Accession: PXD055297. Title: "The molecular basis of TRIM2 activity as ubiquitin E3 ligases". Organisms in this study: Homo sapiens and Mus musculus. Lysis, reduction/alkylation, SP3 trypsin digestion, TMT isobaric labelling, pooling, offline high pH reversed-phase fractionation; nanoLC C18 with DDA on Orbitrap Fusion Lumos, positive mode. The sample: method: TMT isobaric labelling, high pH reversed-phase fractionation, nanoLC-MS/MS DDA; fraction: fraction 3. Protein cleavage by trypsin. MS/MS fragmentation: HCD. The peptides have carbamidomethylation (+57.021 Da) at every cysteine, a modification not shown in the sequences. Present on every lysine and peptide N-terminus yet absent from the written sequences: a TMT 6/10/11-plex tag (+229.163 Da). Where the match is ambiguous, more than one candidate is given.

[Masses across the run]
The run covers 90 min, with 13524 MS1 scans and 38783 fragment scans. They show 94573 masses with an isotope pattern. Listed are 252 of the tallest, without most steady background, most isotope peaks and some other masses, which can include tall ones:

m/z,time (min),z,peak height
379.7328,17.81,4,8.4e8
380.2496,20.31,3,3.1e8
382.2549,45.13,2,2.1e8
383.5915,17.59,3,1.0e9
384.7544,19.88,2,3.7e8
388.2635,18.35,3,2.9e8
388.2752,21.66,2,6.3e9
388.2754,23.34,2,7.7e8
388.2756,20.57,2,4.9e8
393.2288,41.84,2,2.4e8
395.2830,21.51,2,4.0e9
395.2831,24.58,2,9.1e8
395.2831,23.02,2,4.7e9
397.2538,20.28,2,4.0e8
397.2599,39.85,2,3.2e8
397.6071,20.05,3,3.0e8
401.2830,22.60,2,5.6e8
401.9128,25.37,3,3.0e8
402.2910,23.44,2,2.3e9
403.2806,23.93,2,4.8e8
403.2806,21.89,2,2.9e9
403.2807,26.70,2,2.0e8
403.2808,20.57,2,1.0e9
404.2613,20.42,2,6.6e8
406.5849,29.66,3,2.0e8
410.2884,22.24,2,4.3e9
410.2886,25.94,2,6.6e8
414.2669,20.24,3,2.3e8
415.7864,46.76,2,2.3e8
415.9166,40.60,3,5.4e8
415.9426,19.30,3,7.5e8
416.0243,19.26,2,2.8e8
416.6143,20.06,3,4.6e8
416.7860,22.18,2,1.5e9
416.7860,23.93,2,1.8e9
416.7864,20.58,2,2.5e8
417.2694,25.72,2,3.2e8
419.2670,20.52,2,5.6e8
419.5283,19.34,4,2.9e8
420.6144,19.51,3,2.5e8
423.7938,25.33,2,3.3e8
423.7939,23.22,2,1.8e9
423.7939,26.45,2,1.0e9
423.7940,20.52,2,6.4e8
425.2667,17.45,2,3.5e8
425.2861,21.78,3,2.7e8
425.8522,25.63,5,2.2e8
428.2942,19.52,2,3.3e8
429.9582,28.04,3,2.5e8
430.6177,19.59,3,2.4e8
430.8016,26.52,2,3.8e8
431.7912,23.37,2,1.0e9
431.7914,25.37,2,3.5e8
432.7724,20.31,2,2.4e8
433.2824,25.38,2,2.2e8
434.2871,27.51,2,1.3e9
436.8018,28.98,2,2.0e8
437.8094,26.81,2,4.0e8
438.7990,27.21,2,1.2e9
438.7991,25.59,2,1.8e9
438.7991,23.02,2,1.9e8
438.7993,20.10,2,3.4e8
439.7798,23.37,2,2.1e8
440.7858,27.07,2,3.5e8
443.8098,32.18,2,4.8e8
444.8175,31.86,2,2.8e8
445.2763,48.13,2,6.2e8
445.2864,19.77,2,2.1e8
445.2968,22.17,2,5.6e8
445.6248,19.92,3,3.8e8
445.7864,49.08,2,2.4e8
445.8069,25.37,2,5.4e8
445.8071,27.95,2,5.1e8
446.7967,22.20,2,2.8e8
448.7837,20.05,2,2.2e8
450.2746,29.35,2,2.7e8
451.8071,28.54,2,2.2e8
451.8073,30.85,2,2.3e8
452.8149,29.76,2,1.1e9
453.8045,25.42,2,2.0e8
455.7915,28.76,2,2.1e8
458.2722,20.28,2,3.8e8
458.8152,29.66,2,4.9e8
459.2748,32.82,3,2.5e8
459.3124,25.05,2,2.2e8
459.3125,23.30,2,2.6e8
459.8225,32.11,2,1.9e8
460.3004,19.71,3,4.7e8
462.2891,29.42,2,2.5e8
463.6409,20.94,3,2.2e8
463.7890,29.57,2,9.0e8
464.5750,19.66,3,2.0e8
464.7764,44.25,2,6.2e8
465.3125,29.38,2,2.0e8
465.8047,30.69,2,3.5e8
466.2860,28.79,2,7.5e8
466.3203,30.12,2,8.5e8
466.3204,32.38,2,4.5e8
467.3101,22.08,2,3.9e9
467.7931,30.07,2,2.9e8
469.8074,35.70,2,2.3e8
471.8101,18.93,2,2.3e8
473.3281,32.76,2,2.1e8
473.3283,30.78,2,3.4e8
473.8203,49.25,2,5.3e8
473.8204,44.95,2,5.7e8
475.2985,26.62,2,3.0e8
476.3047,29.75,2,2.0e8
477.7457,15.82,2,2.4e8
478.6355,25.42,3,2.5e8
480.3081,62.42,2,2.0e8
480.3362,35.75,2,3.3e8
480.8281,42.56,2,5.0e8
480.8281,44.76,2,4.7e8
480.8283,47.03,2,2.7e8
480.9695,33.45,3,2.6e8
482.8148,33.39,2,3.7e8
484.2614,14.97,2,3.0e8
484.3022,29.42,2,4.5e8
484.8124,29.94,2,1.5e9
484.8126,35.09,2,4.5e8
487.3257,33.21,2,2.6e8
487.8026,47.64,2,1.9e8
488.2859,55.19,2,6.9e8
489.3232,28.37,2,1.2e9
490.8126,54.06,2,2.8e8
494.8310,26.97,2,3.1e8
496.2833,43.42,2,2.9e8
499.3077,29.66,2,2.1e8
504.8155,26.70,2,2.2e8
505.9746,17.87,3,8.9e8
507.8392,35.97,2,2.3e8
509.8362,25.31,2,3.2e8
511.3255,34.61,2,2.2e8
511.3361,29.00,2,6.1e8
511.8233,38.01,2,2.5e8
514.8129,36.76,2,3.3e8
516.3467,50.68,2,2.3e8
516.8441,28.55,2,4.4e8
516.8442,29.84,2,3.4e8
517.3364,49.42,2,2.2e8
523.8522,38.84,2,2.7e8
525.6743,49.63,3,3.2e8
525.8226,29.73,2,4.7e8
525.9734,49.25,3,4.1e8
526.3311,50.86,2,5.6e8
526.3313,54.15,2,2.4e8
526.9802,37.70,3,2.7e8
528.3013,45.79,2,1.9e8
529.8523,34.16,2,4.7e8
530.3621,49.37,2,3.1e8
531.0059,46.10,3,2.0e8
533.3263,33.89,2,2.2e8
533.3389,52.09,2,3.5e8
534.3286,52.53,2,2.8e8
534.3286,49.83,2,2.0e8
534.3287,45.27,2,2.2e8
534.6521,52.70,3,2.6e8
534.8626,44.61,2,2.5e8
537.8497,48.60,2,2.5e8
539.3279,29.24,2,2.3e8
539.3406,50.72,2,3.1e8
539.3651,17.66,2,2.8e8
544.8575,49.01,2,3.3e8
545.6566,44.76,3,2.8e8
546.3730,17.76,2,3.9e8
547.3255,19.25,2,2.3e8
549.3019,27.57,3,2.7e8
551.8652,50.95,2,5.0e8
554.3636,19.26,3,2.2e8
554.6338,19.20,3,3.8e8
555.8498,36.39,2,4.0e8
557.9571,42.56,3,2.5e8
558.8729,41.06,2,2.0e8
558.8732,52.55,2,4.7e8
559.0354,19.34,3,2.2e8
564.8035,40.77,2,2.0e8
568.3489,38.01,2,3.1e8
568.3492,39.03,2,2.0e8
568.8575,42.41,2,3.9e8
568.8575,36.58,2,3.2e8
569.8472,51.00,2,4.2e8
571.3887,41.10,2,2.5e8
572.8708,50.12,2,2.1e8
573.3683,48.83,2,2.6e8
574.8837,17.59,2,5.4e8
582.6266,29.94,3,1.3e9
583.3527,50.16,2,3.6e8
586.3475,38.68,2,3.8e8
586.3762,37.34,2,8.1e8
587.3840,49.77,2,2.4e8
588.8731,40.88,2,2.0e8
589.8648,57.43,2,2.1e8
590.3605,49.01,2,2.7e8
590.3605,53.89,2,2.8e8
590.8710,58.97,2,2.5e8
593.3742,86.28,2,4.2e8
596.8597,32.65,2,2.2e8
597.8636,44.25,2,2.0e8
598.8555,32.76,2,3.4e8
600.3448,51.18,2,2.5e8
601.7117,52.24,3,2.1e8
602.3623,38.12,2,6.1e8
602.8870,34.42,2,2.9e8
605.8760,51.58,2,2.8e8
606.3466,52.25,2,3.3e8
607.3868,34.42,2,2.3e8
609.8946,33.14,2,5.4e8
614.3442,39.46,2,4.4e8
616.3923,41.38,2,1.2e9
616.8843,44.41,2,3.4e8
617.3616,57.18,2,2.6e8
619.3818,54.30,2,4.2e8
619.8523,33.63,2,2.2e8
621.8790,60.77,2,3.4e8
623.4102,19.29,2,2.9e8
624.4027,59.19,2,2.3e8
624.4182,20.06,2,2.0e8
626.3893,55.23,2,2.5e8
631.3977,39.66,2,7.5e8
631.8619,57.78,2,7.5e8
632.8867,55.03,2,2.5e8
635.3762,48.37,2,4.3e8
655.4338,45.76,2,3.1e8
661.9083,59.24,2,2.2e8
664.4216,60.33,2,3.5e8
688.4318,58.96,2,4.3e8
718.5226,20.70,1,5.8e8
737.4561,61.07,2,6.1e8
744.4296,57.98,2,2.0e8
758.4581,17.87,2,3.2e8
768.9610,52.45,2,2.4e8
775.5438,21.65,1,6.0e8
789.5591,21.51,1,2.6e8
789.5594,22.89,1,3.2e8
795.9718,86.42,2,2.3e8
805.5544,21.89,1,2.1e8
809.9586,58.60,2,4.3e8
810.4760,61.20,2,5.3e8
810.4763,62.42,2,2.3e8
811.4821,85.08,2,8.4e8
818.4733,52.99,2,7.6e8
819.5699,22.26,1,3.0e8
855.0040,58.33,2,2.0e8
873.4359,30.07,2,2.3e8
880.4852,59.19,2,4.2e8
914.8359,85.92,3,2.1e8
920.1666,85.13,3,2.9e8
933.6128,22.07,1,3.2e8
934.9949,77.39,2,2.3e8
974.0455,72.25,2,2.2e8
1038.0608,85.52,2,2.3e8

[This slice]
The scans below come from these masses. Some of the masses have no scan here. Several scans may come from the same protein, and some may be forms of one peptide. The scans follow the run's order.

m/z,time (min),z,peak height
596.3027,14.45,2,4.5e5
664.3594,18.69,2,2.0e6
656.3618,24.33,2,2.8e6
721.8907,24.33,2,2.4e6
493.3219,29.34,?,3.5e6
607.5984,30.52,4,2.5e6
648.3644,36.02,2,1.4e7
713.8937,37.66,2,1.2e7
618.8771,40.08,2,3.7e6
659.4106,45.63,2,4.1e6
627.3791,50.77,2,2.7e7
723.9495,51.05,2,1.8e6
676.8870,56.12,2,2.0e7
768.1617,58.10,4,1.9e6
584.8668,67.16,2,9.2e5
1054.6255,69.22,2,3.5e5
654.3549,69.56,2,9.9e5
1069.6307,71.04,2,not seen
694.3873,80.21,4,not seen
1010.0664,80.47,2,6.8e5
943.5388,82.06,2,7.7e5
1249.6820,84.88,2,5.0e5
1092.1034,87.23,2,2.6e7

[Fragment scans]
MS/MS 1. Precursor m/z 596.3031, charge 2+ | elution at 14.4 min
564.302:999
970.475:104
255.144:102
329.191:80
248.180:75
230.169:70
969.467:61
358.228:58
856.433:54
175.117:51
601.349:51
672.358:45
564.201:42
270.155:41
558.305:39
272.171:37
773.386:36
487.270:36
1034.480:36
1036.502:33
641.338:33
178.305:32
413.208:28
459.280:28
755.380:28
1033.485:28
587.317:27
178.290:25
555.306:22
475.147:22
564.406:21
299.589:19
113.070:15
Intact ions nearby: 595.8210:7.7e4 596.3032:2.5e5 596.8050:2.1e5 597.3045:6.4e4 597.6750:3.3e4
Peptide call: QEANTM(ox)PR (firm, 99%)
Protein: G-protein coupled receptor-associated sorting protein 1 (Gprasp1, Q5U4C1)
Interpreted peaks: 564.302: precursor-CH4SO++; 255.144: y2-NH3+; 230.169: cleaved tag; 358.228: b1+; 856.433: b6-CH4SO+; 175.117: y1+; 672.358: b4+; 558.305: b3+; 272.171: y2+; 773.386: b5+; 487.270: b2+; 641.338: y6-CH4SO+; 459.280: a2+; 755.380: b5-H2O+

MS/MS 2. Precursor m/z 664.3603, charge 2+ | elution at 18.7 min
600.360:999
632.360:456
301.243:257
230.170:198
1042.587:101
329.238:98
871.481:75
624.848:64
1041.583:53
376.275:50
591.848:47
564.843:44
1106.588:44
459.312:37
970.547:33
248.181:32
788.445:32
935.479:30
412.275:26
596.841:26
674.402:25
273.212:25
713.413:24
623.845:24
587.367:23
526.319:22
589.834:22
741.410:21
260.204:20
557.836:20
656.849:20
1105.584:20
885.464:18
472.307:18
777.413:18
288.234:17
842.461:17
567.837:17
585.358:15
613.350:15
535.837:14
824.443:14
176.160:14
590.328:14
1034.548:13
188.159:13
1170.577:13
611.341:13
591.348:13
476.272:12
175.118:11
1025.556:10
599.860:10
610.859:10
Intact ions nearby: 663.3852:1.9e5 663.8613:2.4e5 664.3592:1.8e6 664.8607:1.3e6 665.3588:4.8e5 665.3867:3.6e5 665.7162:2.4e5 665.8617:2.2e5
Peptide call: VM(ox)NSQM(ox)K (good, 90%)
Protein: Charged multivesicular body protein 2b (Chmp2b, Q8BJF9)
Interpreted peaks: 632.360: precursor-CH4SO++; 301.243: a1+; 230.170: cleaved tag; 329.238: b1+; 376.275: y1+; 459.312: y2-CH4SO+; 788.445: y5-CH4SO+; 935.479: y6-CH4SO+; 412.275: b2-CH4SO+; 674.402: y4-CH4SO+; 526.319: b3-CH4SO+; 741.410: b5-CH4SO+; 613.350: b4-CH4SO+; 590.328: b3+; 476.272: b2+

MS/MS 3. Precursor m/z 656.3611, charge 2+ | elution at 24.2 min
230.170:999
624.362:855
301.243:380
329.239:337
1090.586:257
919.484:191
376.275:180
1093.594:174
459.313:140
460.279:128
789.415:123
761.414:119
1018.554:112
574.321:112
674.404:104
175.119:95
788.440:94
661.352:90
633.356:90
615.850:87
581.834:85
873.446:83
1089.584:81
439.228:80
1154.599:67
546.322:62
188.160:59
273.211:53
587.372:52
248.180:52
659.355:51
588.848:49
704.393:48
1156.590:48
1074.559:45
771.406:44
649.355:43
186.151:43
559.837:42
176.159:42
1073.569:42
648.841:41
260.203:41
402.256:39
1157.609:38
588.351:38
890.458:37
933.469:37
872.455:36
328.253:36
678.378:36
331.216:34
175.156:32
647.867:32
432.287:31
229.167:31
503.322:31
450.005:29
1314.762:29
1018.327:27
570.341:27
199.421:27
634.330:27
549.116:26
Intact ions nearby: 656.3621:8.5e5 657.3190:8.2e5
Against scan 2, the neutral mass is about 16.00 Da lighter. Shared peaks include scan 2's b1+ and y1+. Moved by the same mass: that scan's b2+ to 460.279, b3+ to 574.321.
Peptide call: VMNSQM(ox)K (firm, 99%)
Protein: Charged multivesicular body protein 2b (Chmp2b, Q8BJF9)
Interpreted peaks: 230.170: cleaved tag; 624.362: precursor-CH4SO++; 301.243: a1+; 329.239: b1+; 919.484: y6-CH4SO+; 376.275: y1+; 459.313: y2-CH4SO+; 460.279: b2+; 789.415: b5+; 761.414: a5+; 574.321: b3+; 674.404: y4-CH4SO+; 788.440: y5-CH4SO+; 661.352: b4+; 633.356: y3-H2O+; 546.322: a3+; 587.372: y3-CH4SO+; 771.406: b5-H2O+; 872.455: b6-CH4SO+; 432.287: a2+

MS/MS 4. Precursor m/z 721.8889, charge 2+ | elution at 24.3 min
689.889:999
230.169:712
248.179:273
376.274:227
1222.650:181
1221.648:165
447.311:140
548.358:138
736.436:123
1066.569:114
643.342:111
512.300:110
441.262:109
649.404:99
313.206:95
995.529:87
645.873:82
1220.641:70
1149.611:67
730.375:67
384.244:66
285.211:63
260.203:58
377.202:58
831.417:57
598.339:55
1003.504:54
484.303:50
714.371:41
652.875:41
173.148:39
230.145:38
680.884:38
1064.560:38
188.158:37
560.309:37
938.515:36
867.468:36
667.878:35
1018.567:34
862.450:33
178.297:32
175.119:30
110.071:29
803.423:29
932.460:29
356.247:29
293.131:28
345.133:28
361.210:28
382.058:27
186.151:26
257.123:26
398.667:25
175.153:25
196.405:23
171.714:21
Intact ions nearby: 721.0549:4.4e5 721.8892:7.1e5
Peptide call: M(ox)AGAMSTTAK (firm, 99%)
Protein: Charged multivesicular body protein 2b (Chmp2b, Q8BJF9)
Interpreted peaks: 689.889: precursor-CH4SO++; 230.169: cleaved tag; 376.274: y1+; 447.311: y2+; 548.358: y3+; 736.436: y5+; 1066.569: y9+; 643.342: b5-CH4SO+; 512.300: b4-CH4SO+; 441.262: b3-CH4SO+; 649.404: y4+; 995.529: y8+; 730.375: b6-CH4SO+; 384.244: b2-CH4SO+; 377.202: b1+; 831.417: b7-CH4SO+; 1003.504: b9-CH4SO+; 938.515: y7+; 867.468: y6+; 932.460: b8-CH4SO+

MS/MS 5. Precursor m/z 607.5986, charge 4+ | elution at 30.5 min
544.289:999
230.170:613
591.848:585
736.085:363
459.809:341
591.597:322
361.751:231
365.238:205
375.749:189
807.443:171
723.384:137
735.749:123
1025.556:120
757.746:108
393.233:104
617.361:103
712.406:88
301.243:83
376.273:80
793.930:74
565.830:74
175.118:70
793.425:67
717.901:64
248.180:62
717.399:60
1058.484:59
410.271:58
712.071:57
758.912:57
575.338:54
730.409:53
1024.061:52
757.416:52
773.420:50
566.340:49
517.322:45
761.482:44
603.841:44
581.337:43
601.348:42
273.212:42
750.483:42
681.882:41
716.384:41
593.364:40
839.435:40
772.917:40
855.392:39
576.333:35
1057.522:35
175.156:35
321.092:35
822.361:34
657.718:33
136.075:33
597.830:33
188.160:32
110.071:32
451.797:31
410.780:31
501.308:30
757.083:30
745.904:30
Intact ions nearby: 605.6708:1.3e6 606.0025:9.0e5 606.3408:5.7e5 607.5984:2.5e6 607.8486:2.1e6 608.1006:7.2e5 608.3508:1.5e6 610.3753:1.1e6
Peptide call: YKPM(ox)AEAEDANKK (firm, 99%)
Protein: G-protein coupled receptor-associated sorting protein 1 (Gprasp1, Q5U4C1)
Interpreted peaks: 230.170: cleaved tag; 591.848: precursor-CH4SO++++ iso1; 459.809: y4++; 591.597: precursor-CH4SO++++; 365.238: a1+; 375.749: b2++; 807.443: y11-CH4SO++; 393.233: b1+; 617.361: y7++; 376.273: y1+; 717.901: y9++ iso1; 717.399: y9++; 517.322: y5++; 750.483: b2+; 681.882: y8++; 839.435: y11++; 136.075: imm. Y; 597.830: b6++

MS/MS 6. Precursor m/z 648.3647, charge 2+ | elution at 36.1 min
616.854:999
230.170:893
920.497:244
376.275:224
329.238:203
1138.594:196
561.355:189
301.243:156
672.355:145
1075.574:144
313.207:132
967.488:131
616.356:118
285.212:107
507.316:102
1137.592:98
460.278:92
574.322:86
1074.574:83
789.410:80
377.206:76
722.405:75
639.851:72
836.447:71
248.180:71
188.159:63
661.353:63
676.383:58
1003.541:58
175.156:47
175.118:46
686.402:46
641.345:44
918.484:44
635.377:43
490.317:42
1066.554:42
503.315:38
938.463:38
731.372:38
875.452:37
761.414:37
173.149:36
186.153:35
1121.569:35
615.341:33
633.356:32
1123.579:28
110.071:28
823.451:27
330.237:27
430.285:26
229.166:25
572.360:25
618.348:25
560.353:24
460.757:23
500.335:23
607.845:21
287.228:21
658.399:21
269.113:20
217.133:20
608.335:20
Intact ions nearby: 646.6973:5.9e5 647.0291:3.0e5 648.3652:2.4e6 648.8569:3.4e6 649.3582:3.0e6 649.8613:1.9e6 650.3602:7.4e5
Compared with scan 3, the neutral mass is about 15.99 Da lighter. The peaks in common include scan 3's b1+, b2+, b3+, b4+, b5+ and y1+.
Peptide call: VMNSQMK (firm, 99%)
Protein: Charged multivesicular body protein 2b (Chmp2b, Q8BJF9)
Interpreted peaks: 230.170: cleaved tag; 376.275: y1+; 329.238: b1+; 301.243: a1+; 967.488: y6+; 507.316: y2+; 460.278: b2+; 574.322: b3+; 789.410: b5+; 722.405: y4+; 639.851: precursor-NH3++; 836.447: y5+; 661.353: b4+; 635.377: y3+; 761.414: a5+; 633.356: a4+; 618.348: y3-NH3+

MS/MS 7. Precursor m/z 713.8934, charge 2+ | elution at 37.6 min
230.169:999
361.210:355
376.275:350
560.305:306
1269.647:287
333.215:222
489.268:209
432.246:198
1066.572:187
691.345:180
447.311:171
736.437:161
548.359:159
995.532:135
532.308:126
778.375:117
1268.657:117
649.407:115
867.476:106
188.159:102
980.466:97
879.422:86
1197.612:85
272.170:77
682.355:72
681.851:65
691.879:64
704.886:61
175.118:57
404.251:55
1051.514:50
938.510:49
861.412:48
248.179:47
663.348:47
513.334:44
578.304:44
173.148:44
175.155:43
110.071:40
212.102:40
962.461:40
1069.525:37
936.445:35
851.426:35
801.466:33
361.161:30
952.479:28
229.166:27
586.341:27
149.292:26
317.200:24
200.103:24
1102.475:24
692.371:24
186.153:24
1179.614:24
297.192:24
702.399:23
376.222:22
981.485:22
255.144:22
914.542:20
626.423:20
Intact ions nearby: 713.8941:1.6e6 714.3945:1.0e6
Relative to scan 4, this peptide measures about 15.99 Da lighter. The peaks in common include that scan's y2+, y3+, y4+, y5+, y6+, y7+, y8+ and y9+. Moved by the same mass: that scan's b1+ to 361.210.
Peptide call: MAGAMSTTAK (firm, 99%)
Protein: Charged multivesicular body protein 2b (Chmp2b, Q8BJF9)
Interpreted peaks: 230.169: cleaved tag; 361.210: b1+; 376.275: y1+; 560.305: b4+; 333.215: a1+; 489.268: b3+; 432.246: b2+; 1066.572: y9+; 691.345: b5+; 447.311: y2+; 736.437: y5+; 548.359: y3+; 995.532: y8+; 532.308: a4+; 778.375: b6+; 649.407: y4+; 867.476: y6+; 980.466: b8+; 879.422: b7+; 704.886: precursor-H2O++; 404.251: a2+; 1051.514: b9+; 938.510: y7+; 861.412: b7-H2O+; 663.348: a5+; 962.461: b8-H2O+; 851.426: a7+; 952.479: a8+; 200.103: internal-AGA

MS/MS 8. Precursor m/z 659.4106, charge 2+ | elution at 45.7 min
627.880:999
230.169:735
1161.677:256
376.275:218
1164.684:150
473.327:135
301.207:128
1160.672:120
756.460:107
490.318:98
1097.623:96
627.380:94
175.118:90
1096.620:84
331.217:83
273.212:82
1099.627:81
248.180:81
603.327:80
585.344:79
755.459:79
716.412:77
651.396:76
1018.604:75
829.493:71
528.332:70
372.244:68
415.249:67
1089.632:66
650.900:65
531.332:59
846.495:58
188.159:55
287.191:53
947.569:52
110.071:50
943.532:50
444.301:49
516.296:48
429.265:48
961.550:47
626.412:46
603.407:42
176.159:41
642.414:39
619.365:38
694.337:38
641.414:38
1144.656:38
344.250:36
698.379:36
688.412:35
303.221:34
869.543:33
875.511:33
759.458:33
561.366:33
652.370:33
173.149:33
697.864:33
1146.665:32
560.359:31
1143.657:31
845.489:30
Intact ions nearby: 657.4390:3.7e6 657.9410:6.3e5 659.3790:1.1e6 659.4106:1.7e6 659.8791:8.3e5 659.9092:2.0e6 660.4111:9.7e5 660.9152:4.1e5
Peptide call: TISINSPK (good, 90%)
Protein: PHD and RING finger domain-containing protein 1 (Phrf1, A6H619)
Interpreted peaks: 230.169: cleaved tag; 376.275: y1+; 473.327: y2+; 331.217: b1+; 651.396: precursor-NH3++ iso1; 650.900: precursor-NH3++; 531.332: b3+; 444.301: b2+; 626.412: b4-H2O+; 303.221: a1+; 560.359: y3+; 845.489: b6+

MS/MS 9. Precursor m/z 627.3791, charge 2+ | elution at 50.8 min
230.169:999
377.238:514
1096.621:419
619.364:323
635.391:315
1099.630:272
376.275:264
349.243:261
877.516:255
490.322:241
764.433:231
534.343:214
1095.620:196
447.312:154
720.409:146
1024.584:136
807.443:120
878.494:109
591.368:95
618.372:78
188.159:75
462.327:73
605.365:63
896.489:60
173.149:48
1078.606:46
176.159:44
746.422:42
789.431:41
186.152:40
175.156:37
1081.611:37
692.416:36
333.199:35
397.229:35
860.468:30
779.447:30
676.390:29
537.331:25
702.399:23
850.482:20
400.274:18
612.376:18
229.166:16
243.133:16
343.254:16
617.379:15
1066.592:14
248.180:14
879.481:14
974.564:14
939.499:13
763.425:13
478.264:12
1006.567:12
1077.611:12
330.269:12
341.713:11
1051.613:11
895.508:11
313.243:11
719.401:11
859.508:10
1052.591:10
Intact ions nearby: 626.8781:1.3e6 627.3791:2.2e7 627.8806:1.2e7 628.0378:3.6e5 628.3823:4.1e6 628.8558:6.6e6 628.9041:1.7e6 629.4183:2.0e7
Peptide call: FLETSAK (fair, 65%); FIETSAK (speculative, 35%)
These differ only by I and L, which have the same mass.
Protein: Ras-related protein Rab-1A (Rab1a, P62821) (or a close relative)
Interpreted peaks under the best match: 230.169: cleaved tag; 377.238: b1+; 619.364: b3+; 635.391: y4+; 376.275: y1+; 349.243: a1+; 877.516: y6+; 490.322: b2+; 764.433: y5+; 534.343: y3+; 447.312: y2+; 720.409: b4+; 807.443: b5+; 591.368: a3+; 618.372: precursor-H2O++; 462.327: a2+; 746.422: y5-H2O+; 789.431: b5-H2O+; 692.416: a4+; 860.468: b6-H2O+; 779.447: a5+; 702.399: b4-H2O+; 243.133: internal-LE; 617.379: y4-H2O+; 859.508: y6-H2O+

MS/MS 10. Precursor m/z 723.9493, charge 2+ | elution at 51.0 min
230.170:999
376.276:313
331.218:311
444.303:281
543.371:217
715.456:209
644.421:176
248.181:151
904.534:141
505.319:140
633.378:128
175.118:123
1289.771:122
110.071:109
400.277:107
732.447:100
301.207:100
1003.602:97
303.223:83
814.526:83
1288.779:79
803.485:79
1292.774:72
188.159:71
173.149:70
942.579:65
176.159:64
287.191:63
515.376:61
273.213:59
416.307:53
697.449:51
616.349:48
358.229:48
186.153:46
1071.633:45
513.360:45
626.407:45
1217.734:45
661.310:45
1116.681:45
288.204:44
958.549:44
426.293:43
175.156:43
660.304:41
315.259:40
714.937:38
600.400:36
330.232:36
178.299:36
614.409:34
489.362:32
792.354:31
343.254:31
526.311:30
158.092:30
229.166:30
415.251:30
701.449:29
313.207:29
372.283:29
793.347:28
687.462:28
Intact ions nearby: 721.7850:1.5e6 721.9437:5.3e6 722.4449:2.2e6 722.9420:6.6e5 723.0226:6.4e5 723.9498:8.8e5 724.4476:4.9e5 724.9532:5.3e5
Peptide call: TLGLTVQEK (fair, 65%); TLGLTVEQK (speculative, 10%)
These differ by one swap of neighbours.
Interpreted peaks under the best match: 230.170: cleaved tag; 376.276: y1+; 331.218: b1+; 444.303: b2+; 715.456: b5+; 505.319: y2+; 633.378: y3+; 732.447: y4+; 1003.602: y7+; 303.223: a1+; 814.526: b6+; 942.579: b7+; 416.307: a2+; 697.449: b5-H2O+; 616.349: y3-NH3+; 1071.633: b8+; 1116.681: y8+; 426.293: b2-H2O+; 614.409: b4+; 687.462: a5+

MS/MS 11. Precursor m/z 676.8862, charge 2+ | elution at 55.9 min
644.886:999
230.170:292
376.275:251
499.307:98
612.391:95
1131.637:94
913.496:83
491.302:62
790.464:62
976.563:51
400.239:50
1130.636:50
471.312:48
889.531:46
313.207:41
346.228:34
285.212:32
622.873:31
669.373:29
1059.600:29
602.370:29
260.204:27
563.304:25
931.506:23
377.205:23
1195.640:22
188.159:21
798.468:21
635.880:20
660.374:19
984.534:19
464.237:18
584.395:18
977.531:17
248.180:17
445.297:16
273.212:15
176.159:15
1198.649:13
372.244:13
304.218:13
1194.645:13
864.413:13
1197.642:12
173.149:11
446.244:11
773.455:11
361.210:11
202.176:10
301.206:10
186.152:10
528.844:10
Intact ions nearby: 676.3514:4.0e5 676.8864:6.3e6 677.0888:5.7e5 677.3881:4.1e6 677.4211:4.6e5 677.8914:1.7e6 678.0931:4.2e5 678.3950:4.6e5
Peptide call: MTMAAEIK (speculative, 35%); M(ox)SVIWDK (speculative, 25%)
The evidence is split between these peptides.
Protein: Ras-related protein Rab-1A (Rab1a, P62821) (or a close relative), if the peptide is right
Interpreted peaks under the best match: 230.170: cleaved tag; 376.275: y1+; 864.413: b6+; 361.210: b1+

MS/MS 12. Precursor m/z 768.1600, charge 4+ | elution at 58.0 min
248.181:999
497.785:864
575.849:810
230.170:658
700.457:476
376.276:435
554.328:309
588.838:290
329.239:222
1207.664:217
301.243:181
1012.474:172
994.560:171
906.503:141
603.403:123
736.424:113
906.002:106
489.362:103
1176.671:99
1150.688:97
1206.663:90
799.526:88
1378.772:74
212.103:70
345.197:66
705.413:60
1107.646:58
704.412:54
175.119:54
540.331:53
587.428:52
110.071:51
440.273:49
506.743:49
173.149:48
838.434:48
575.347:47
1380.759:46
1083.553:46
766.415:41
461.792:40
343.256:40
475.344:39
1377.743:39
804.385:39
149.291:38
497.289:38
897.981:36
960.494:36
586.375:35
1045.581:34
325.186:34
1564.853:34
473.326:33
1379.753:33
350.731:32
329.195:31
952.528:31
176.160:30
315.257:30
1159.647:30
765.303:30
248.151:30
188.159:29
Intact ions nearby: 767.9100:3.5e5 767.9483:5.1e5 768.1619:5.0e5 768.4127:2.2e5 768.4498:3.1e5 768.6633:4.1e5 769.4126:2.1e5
Peptide call: unknown

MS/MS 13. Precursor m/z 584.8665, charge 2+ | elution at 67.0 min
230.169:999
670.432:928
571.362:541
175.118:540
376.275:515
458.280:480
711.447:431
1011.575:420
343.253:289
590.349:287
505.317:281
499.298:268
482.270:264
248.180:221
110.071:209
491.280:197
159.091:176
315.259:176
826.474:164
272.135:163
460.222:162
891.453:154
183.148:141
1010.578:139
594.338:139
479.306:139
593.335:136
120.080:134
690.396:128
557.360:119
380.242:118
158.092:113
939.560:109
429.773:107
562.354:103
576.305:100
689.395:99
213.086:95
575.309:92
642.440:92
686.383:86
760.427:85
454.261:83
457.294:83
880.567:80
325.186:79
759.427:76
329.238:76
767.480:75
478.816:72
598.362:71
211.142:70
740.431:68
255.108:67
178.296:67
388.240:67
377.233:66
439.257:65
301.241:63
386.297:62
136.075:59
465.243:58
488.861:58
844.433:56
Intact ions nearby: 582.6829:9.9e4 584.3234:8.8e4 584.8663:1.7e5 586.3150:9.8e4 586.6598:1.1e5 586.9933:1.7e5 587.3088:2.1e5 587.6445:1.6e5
Peptide call: LDLVPINR (firm, 99%)
Protein: Regulator of G-protein signaling 12 (Rgs12, Q8CGE9)
Interpreted peaks: 230.169: cleaved tag; 670.432: b4+; 571.362: b3+; 175.118: y1+; 458.280: b2+; 711.447: y6+; 343.253: b1+; 499.298: y4+; 482.270: y4-NH3+; 315.259: a1+; 826.474: y7+; 272.135: y2-NH3+; 158.092: y1-NH3+; 642.440: a4+; 880.567: b6+; 325.186: internal-PIN; 767.480: b5+; 598.362: y5+

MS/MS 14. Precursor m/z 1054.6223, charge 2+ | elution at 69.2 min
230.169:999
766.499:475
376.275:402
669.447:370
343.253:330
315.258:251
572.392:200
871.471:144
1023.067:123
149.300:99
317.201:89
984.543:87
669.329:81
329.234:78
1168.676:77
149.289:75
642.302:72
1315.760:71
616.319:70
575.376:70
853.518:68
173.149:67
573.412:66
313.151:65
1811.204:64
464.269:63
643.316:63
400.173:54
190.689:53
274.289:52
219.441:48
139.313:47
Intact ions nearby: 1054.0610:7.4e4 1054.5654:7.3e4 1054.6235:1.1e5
Peptide call: LPAGSSELALSSPPPVK (firm, 99%)
Protein: Regulator of G-protein signaling 12 (Rgs12, Q8CGE9)
Interpreted peaks: 230.169: cleaved tag; 766.499: y5+; 376.275: y1+; 669.447: y4+; 343.253: b1+; 315.258: a1+; 572.392: y3+; 871.471: b7+; 984.543: b8+; 1168.676: b10+; 853.518: y6+; 313.151: internal-PAGS

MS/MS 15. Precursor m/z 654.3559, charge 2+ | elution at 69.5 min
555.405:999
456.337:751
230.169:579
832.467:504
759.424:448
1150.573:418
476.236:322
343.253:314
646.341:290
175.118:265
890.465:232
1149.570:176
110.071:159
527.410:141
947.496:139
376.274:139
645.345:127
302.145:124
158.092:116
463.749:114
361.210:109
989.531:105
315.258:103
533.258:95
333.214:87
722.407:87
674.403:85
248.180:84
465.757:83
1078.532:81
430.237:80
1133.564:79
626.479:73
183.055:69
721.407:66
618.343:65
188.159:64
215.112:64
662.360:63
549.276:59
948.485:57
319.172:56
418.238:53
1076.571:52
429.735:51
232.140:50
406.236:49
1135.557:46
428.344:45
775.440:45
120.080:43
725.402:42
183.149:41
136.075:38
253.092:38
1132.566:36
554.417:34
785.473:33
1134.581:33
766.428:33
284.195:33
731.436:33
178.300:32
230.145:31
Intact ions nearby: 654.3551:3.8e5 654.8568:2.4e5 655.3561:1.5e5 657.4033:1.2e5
Peptide call: MDGLLMVSGR (firm, 99%)
Protein: Disco-interacting protein 2 homolog B (Dip2b, Q3UH60)
Interpreted peaks: 230.169: cleaved tag; 832.467: y8+; 759.424: b5+; 476.236: b2+; 646.341: b4+; 175.118: y1+; 890.465: b6+; 947.496: y9+; 645.345: precursor-H2O++; 302.145: y3-NH3+; 158.092: y1-NH3+; 361.210: b1+; 989.531: b7+; 533.258: b3+; 333.214: a1+; 618.343: a4+; 215.112: y2-NH3+; 662.360: y6+; 549.276: y5+; 319.172: y3+; 418.238: y4+; 1076.571: b8+; 232.140: y2+; 775.440: y7+; 284.195: internal-GLL

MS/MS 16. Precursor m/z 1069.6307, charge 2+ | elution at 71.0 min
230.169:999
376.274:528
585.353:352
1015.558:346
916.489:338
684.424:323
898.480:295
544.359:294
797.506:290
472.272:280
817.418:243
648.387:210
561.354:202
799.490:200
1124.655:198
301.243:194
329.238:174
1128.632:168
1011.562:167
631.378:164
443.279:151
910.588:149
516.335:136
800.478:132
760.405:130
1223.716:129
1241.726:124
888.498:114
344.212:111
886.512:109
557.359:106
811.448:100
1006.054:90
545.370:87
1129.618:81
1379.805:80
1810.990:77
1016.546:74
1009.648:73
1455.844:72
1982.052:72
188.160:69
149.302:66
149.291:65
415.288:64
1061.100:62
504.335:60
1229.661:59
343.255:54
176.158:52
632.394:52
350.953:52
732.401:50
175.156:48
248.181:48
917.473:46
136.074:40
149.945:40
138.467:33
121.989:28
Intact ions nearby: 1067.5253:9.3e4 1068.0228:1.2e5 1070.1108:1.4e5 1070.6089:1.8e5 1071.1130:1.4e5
Peptide call: NQLVLIVNESPASPAK (firm, 99%)
Protein: Sal-like protein 1 (Sall1, Q9ER74)
Interpreted peaks: 230.169: cleaved tag; 376.274: y1+; 585.353: b3+; 1015.558: y8+; 684.424: b4+; 544.359: y3+; 797.506: b5+; 472.272: b2+; 799.490: y6+; 910.588: b6+; 344.212: b1+; 886.512: y7+; 557.359: a3+; 1129.618: y9+; 1009.648: b7+; 1061.100: precursor-NH3++
Probably mixed in: VNTSEGVVLLSYSGQK/2 at m/z 1070.11, with 443.279: b2+; 504.335: y2+; 561.354: y3+; 648.387: y4+; 760.405: b5+; 811.448: y5+; 817.418: b6+; 898.480: y6+; 916.489: b7+; 1011.562: y7+; 1124.655: y8+; 1223.716: y9+; 1241.726: b10+; 1379.805: y11+

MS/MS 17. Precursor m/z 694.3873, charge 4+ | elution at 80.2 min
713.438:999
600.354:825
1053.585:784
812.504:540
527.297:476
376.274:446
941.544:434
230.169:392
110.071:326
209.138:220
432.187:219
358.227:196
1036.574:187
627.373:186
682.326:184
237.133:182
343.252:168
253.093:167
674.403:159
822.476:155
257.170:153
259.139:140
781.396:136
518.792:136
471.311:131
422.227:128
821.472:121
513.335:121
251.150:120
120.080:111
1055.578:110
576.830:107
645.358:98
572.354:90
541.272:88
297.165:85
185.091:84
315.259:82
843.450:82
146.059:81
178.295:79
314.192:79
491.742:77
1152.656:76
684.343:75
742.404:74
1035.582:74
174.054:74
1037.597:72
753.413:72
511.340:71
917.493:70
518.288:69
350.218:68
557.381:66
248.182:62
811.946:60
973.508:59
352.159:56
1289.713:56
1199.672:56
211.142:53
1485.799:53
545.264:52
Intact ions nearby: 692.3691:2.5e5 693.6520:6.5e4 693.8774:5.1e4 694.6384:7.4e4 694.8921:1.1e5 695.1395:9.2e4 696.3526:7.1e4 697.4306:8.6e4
Peptide call: QLELVEPSGW(kyn)IHVPLTDNHK (good, 85%)
Protein: Anaphase-promoting complex subunit 10 (Anapc10, Q8K2H6)
Interpreted peaks: 713.438: b4+; 600.354: b3+; 1053.585: y7+; 812.504: b5+; 527.297: y7++; 376.274: y1+; 941.544: b6+; 230.169: cleaved tag; 110.071: imm. H; 209.138: internal-HV-CO; 432.187: internal-PSGW(kyn); 358.227: b1+; 627.373: y3+; 682.326: internal-PSGW(kyn)IH; 237.133: internal-HV; 257.170: y2++; 471.311: b2+; 422.227: y5++; 513.335: y2+; 251.150: internal-IH; 576.830: y8++; 645.358: y9++; 572.354: a3+; 185.091: internal-PS; 843.450: y5+; 314.192: y3++; 1152.656: y8+; 742.404: y4+; 1035.582: y7-H2O+; 917.493: y14++; 518.288: y7-H2O++; 350.218: internal-IHV; 973.508: y15-NH3++; 1289.713: y9+; 211.142: internal-PL; 1485.799: b11+

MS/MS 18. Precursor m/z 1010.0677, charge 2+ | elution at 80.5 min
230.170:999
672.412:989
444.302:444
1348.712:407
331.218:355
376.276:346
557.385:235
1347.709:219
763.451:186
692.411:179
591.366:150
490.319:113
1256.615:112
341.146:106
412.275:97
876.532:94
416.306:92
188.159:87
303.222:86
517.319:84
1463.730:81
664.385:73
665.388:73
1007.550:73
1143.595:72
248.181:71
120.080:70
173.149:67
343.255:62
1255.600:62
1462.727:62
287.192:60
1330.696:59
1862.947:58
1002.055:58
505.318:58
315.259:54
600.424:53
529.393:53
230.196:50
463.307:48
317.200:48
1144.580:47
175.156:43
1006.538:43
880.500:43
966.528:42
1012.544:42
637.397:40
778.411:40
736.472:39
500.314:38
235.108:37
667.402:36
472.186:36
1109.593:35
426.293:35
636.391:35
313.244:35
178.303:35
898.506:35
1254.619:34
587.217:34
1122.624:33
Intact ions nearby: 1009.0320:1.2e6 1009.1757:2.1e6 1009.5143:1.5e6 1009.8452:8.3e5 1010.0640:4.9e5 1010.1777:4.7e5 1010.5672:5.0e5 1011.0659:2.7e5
Peptide call: TLIDPENMLATTNK (firm, 99%)
Protein: Serine/threonine-protein phosphatase 4 regulatory subunit 3B (Ppp4r3b, Q922R5)
Interpreted peaks: 230.170: cleaved tag; 672.412: b4+; 444.302: b2+; 331.218: b1+; 376.276: y1+; 557.385: b3+; 1347.709: y10+; 763.451: y5+; 692.411: y4+; 591.366: y3+; 490.319: y2+; 341.146: internal-PEN; 876.532: y6+; 416.306: a2+; 303.222: a1+; 1463.730: y11+ iso1; 1143.595: b8+; 1462.727: y11+; 1330.696: y10-NH3+; 529.393: a3+; 880.500: b6-H2O+; 1012.544: b7+; 472.186: internal-PENM; 426.293: b2-H2O+; 898.506: b6+

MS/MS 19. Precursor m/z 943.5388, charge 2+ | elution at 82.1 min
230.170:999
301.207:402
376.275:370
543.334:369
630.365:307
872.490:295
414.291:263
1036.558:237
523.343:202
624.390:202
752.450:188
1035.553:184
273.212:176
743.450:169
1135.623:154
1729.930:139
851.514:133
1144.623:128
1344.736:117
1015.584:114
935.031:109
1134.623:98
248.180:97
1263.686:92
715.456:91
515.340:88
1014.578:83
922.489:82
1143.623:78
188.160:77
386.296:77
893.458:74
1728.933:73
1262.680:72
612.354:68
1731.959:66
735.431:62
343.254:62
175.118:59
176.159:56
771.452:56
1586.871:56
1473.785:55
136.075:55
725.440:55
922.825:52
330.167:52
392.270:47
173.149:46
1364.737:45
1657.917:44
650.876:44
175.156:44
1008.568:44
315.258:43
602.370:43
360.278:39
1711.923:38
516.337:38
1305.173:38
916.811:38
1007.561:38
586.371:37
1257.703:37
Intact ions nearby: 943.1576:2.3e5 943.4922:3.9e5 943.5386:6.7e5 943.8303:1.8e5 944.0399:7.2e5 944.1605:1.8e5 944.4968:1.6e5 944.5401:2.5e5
Peptide call: ALESIEYVQTFK (firm, 99%)
Protein: Serine/threonine-protein phosphatase 4 regulatory subunit 3B (Ppp4r3b, Q922R5)
Interpreted peaks: 230.170: cleaved tag; 301.207: b1+; 376.275: y1+; 543.334: b3+; 630.365: b4+; 872.490: b6+; 414.291: b2+; 1036.558: b7+ iso1; 523.343: y2+; 624.390: y3+; 752.450: y4+; 1035.553: b7+; 273.212: a1+; 743.450: b5+; 851.514: y5+; 935.031: precursor-NH3++; 1134.623: b8+; 1263.686: b9+ iso1; 715.456: a5+; 515.340: a3+; 1014.578: y6+; 1143.623: y7+; 386.296: a2+; 1262.680: b9+; 612.354: b4-H2O+; 136.075: imm. Y; 725.440: b5-H2O+; 330.167: internal-LES; 1008.568: a7+ iso1; 602.370: a4+; 1007.561: a7+

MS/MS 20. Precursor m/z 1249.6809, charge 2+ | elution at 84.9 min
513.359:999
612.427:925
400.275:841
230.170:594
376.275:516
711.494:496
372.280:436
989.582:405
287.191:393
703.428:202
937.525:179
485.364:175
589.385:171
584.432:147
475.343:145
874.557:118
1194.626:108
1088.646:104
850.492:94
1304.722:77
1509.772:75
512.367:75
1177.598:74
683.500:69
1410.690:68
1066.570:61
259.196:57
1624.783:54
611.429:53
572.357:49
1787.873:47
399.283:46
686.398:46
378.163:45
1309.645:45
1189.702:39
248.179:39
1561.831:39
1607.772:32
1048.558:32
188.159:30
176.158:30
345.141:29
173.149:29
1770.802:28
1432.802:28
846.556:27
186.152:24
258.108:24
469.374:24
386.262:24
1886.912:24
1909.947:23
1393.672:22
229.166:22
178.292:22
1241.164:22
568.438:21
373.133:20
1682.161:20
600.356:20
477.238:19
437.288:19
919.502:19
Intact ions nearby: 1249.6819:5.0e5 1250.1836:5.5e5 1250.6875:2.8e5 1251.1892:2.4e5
Peptide call: GIIVVYDVTDQESFNNVK (firm, 99%)
Protein: Ras-related protein Rab-1A (Rab1a, P62821)
Interpreted peaks: 513.359: b3+; 612.427: b4+; 400.275: b2+; 230.170: cleaved tag; 376.275: y1+; 711.494: b5+; 372.280: a2+; 989.582: b7+; 287.191: b1+; 703.428: y4+; 937.525: y6+; 485.364: a3+; 589.385: y3+; 584.432: a4+; 475.343: y2+; 874.557: b6+; 1194.626: y8+; 1088.646: b8+; 850.492: y5+; 1304.722: b10+; 1509.772: y11+; 1177.598: y8-NH3+; 683.500: a5+; 1410.690: y10+; 1066.570: y7+; 259.196: a1+; 1624.783: y12+; 572.357: y3-NH3+; 1787.873: y13+; 686.398: y4-NH3+; 378.163: internal-VYD; 1309.645: y9+; 1189.702: b9+; 1561.831: b12+; 1607.772: y12-NH3+; 1048.558: y7-H2O+; 345.141: internal-TDQ; 1432.802: b11+; 846.556: a6+; 258.108: internal-QE; 1886.912: y14+; 1909.947: b15+; 1393.672: y10-NH3+; 1241.164: precursor-NH3++; 373.133: internal-DQE

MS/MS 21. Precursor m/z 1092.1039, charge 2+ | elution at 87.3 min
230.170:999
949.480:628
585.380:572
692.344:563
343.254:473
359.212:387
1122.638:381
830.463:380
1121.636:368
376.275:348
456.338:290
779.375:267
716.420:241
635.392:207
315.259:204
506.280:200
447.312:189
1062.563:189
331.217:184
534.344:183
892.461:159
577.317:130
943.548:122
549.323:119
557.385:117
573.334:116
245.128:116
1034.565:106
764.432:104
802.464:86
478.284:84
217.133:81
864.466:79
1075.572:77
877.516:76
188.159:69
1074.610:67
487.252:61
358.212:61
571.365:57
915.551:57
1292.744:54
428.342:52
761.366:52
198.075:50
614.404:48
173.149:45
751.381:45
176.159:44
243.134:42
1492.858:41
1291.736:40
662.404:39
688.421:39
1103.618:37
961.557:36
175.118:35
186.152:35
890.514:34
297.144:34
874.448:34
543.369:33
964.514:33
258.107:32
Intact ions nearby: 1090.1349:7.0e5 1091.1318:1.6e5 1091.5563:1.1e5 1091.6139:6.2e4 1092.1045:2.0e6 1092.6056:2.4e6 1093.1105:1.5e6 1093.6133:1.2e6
Peptide call: EFADSLGIPFLETSAK (firm, 99%)
Protein: Ras-related protein Rab-1A (Rab1a, P62821) (or a close relative)
Interpreted peaks: 230.170: cleaved tag; 949.480: b7+; 692.344: b4+; 359.212: b1+; 1122.638: y8+ iso1; 830.463: y14-H2O++; 1121.636: y8+; 376.275: y1+; 779.375: b5+; 635.392: y4+; 506.280: b2+; 447.312: y2+; 1062.563: b8+; 331.217: a1+; 534.344: y3+; 892.461: b6+; 577.317: b3+; 549.323: a3+; 245.128: internal-PF; 1034.565: a8+; 764.432: y5+; 478.284: a2+; 217.133: internal-PF-CO; 864.466: a6+; 877.516: y6+; 487.252: internal-PFLE; 358.212: internal-IPF; 1292.744: y10+ iso1; 761.366: b5-H2O+; 751.381: a5+; 243.134: internal-LE; 1291.736: y10+; 1103.618: y8-H2O+; 874.448: b6-H2O+

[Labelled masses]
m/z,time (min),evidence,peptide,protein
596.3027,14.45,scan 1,QEANTM(ox)PR,Gprasp1
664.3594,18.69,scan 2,VM(ox)NSQM(ox)K,Chmp2b
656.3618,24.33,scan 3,VMNSQM(ox)K,Chmp2b
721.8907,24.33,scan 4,M(ox)AGAMSTTAK,Chmp2b
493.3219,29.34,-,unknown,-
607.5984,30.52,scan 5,YKPM(ox)AEAEDANKK,Gprasp1
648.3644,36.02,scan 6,VMNSQMK,Chmp2b
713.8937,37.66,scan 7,MAGAMSTTAK,Chmp2b
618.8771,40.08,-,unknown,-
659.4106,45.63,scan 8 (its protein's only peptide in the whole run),TISINSPK,Phrf1 (rests on one peptide)
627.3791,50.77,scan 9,FLETSAK (I or L uncertain),Rab1a (or a close relative)
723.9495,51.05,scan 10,TLGLTVQEK (uncertain),-
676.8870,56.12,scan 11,MTMAAEIK (only a guess),"Rab1a (or a close relative), if the peptide is right"
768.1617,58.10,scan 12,unknown,-
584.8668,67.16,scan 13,LDLVPINR,Rgs12
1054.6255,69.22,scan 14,LPAGSSELALSSPPPVK,Rgs12
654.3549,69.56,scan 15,MDGLLMVSGR,Dip2b
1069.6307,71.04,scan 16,NQLVLIVNESPASPAK,Sall1
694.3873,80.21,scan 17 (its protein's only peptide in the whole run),QLELVEPSGW(kyn)IHVPLTDNHK,Anapc10 (rests on one peptide)
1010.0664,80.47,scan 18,TLIDPENMLATTNK,Ppp4r3b
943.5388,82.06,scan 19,ALESIEYVQTFK,Ppp4r3b
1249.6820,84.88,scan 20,GIIVVYDVTDQESFNNVK,Rab1a
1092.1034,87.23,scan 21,EFADSLGIPFLETSAK,Rab1a (or a close relative)

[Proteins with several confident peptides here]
- Scans 1 and 5: 2 peptides of G-protein coupled receptor-associated sorting protein 1 (Gprasp1, Q5U4C1). These scans cover residues 229-236 and 658-670 of its 1347 residues.
- Scans 2, 3, 4, 6 and 7: 2 peptides of Charged multivesicular body protein 2b (Chmp2b, Q8BJF9). These scans cover residues 91-107 of its 213 residues.
- Scans 9, 20 and 21: 3 peptides of Ras-related protein Rab-1A (Rab1a, P62821). These scans cover residues 86-103 and 141-156 of its 205 residues. 2 of the peptides could also come from a close relative. Scan 11 may belong here too.
- Scans 13 and 14: 2 peptides of Regulator of G-protein signaling 12 (Rgs12, Q8CGE9). These scans cover residues 1037-1044 and 1222-1238 of its 1381 residues.
- Scans 18 and 19: 2 peptides of Serine/threonine-protein phosphatase 4 regulatory subunit 3B (Ppp4r3b, Q922R5). These scans cover residues 443-456 and 630-641 of its 820 residues.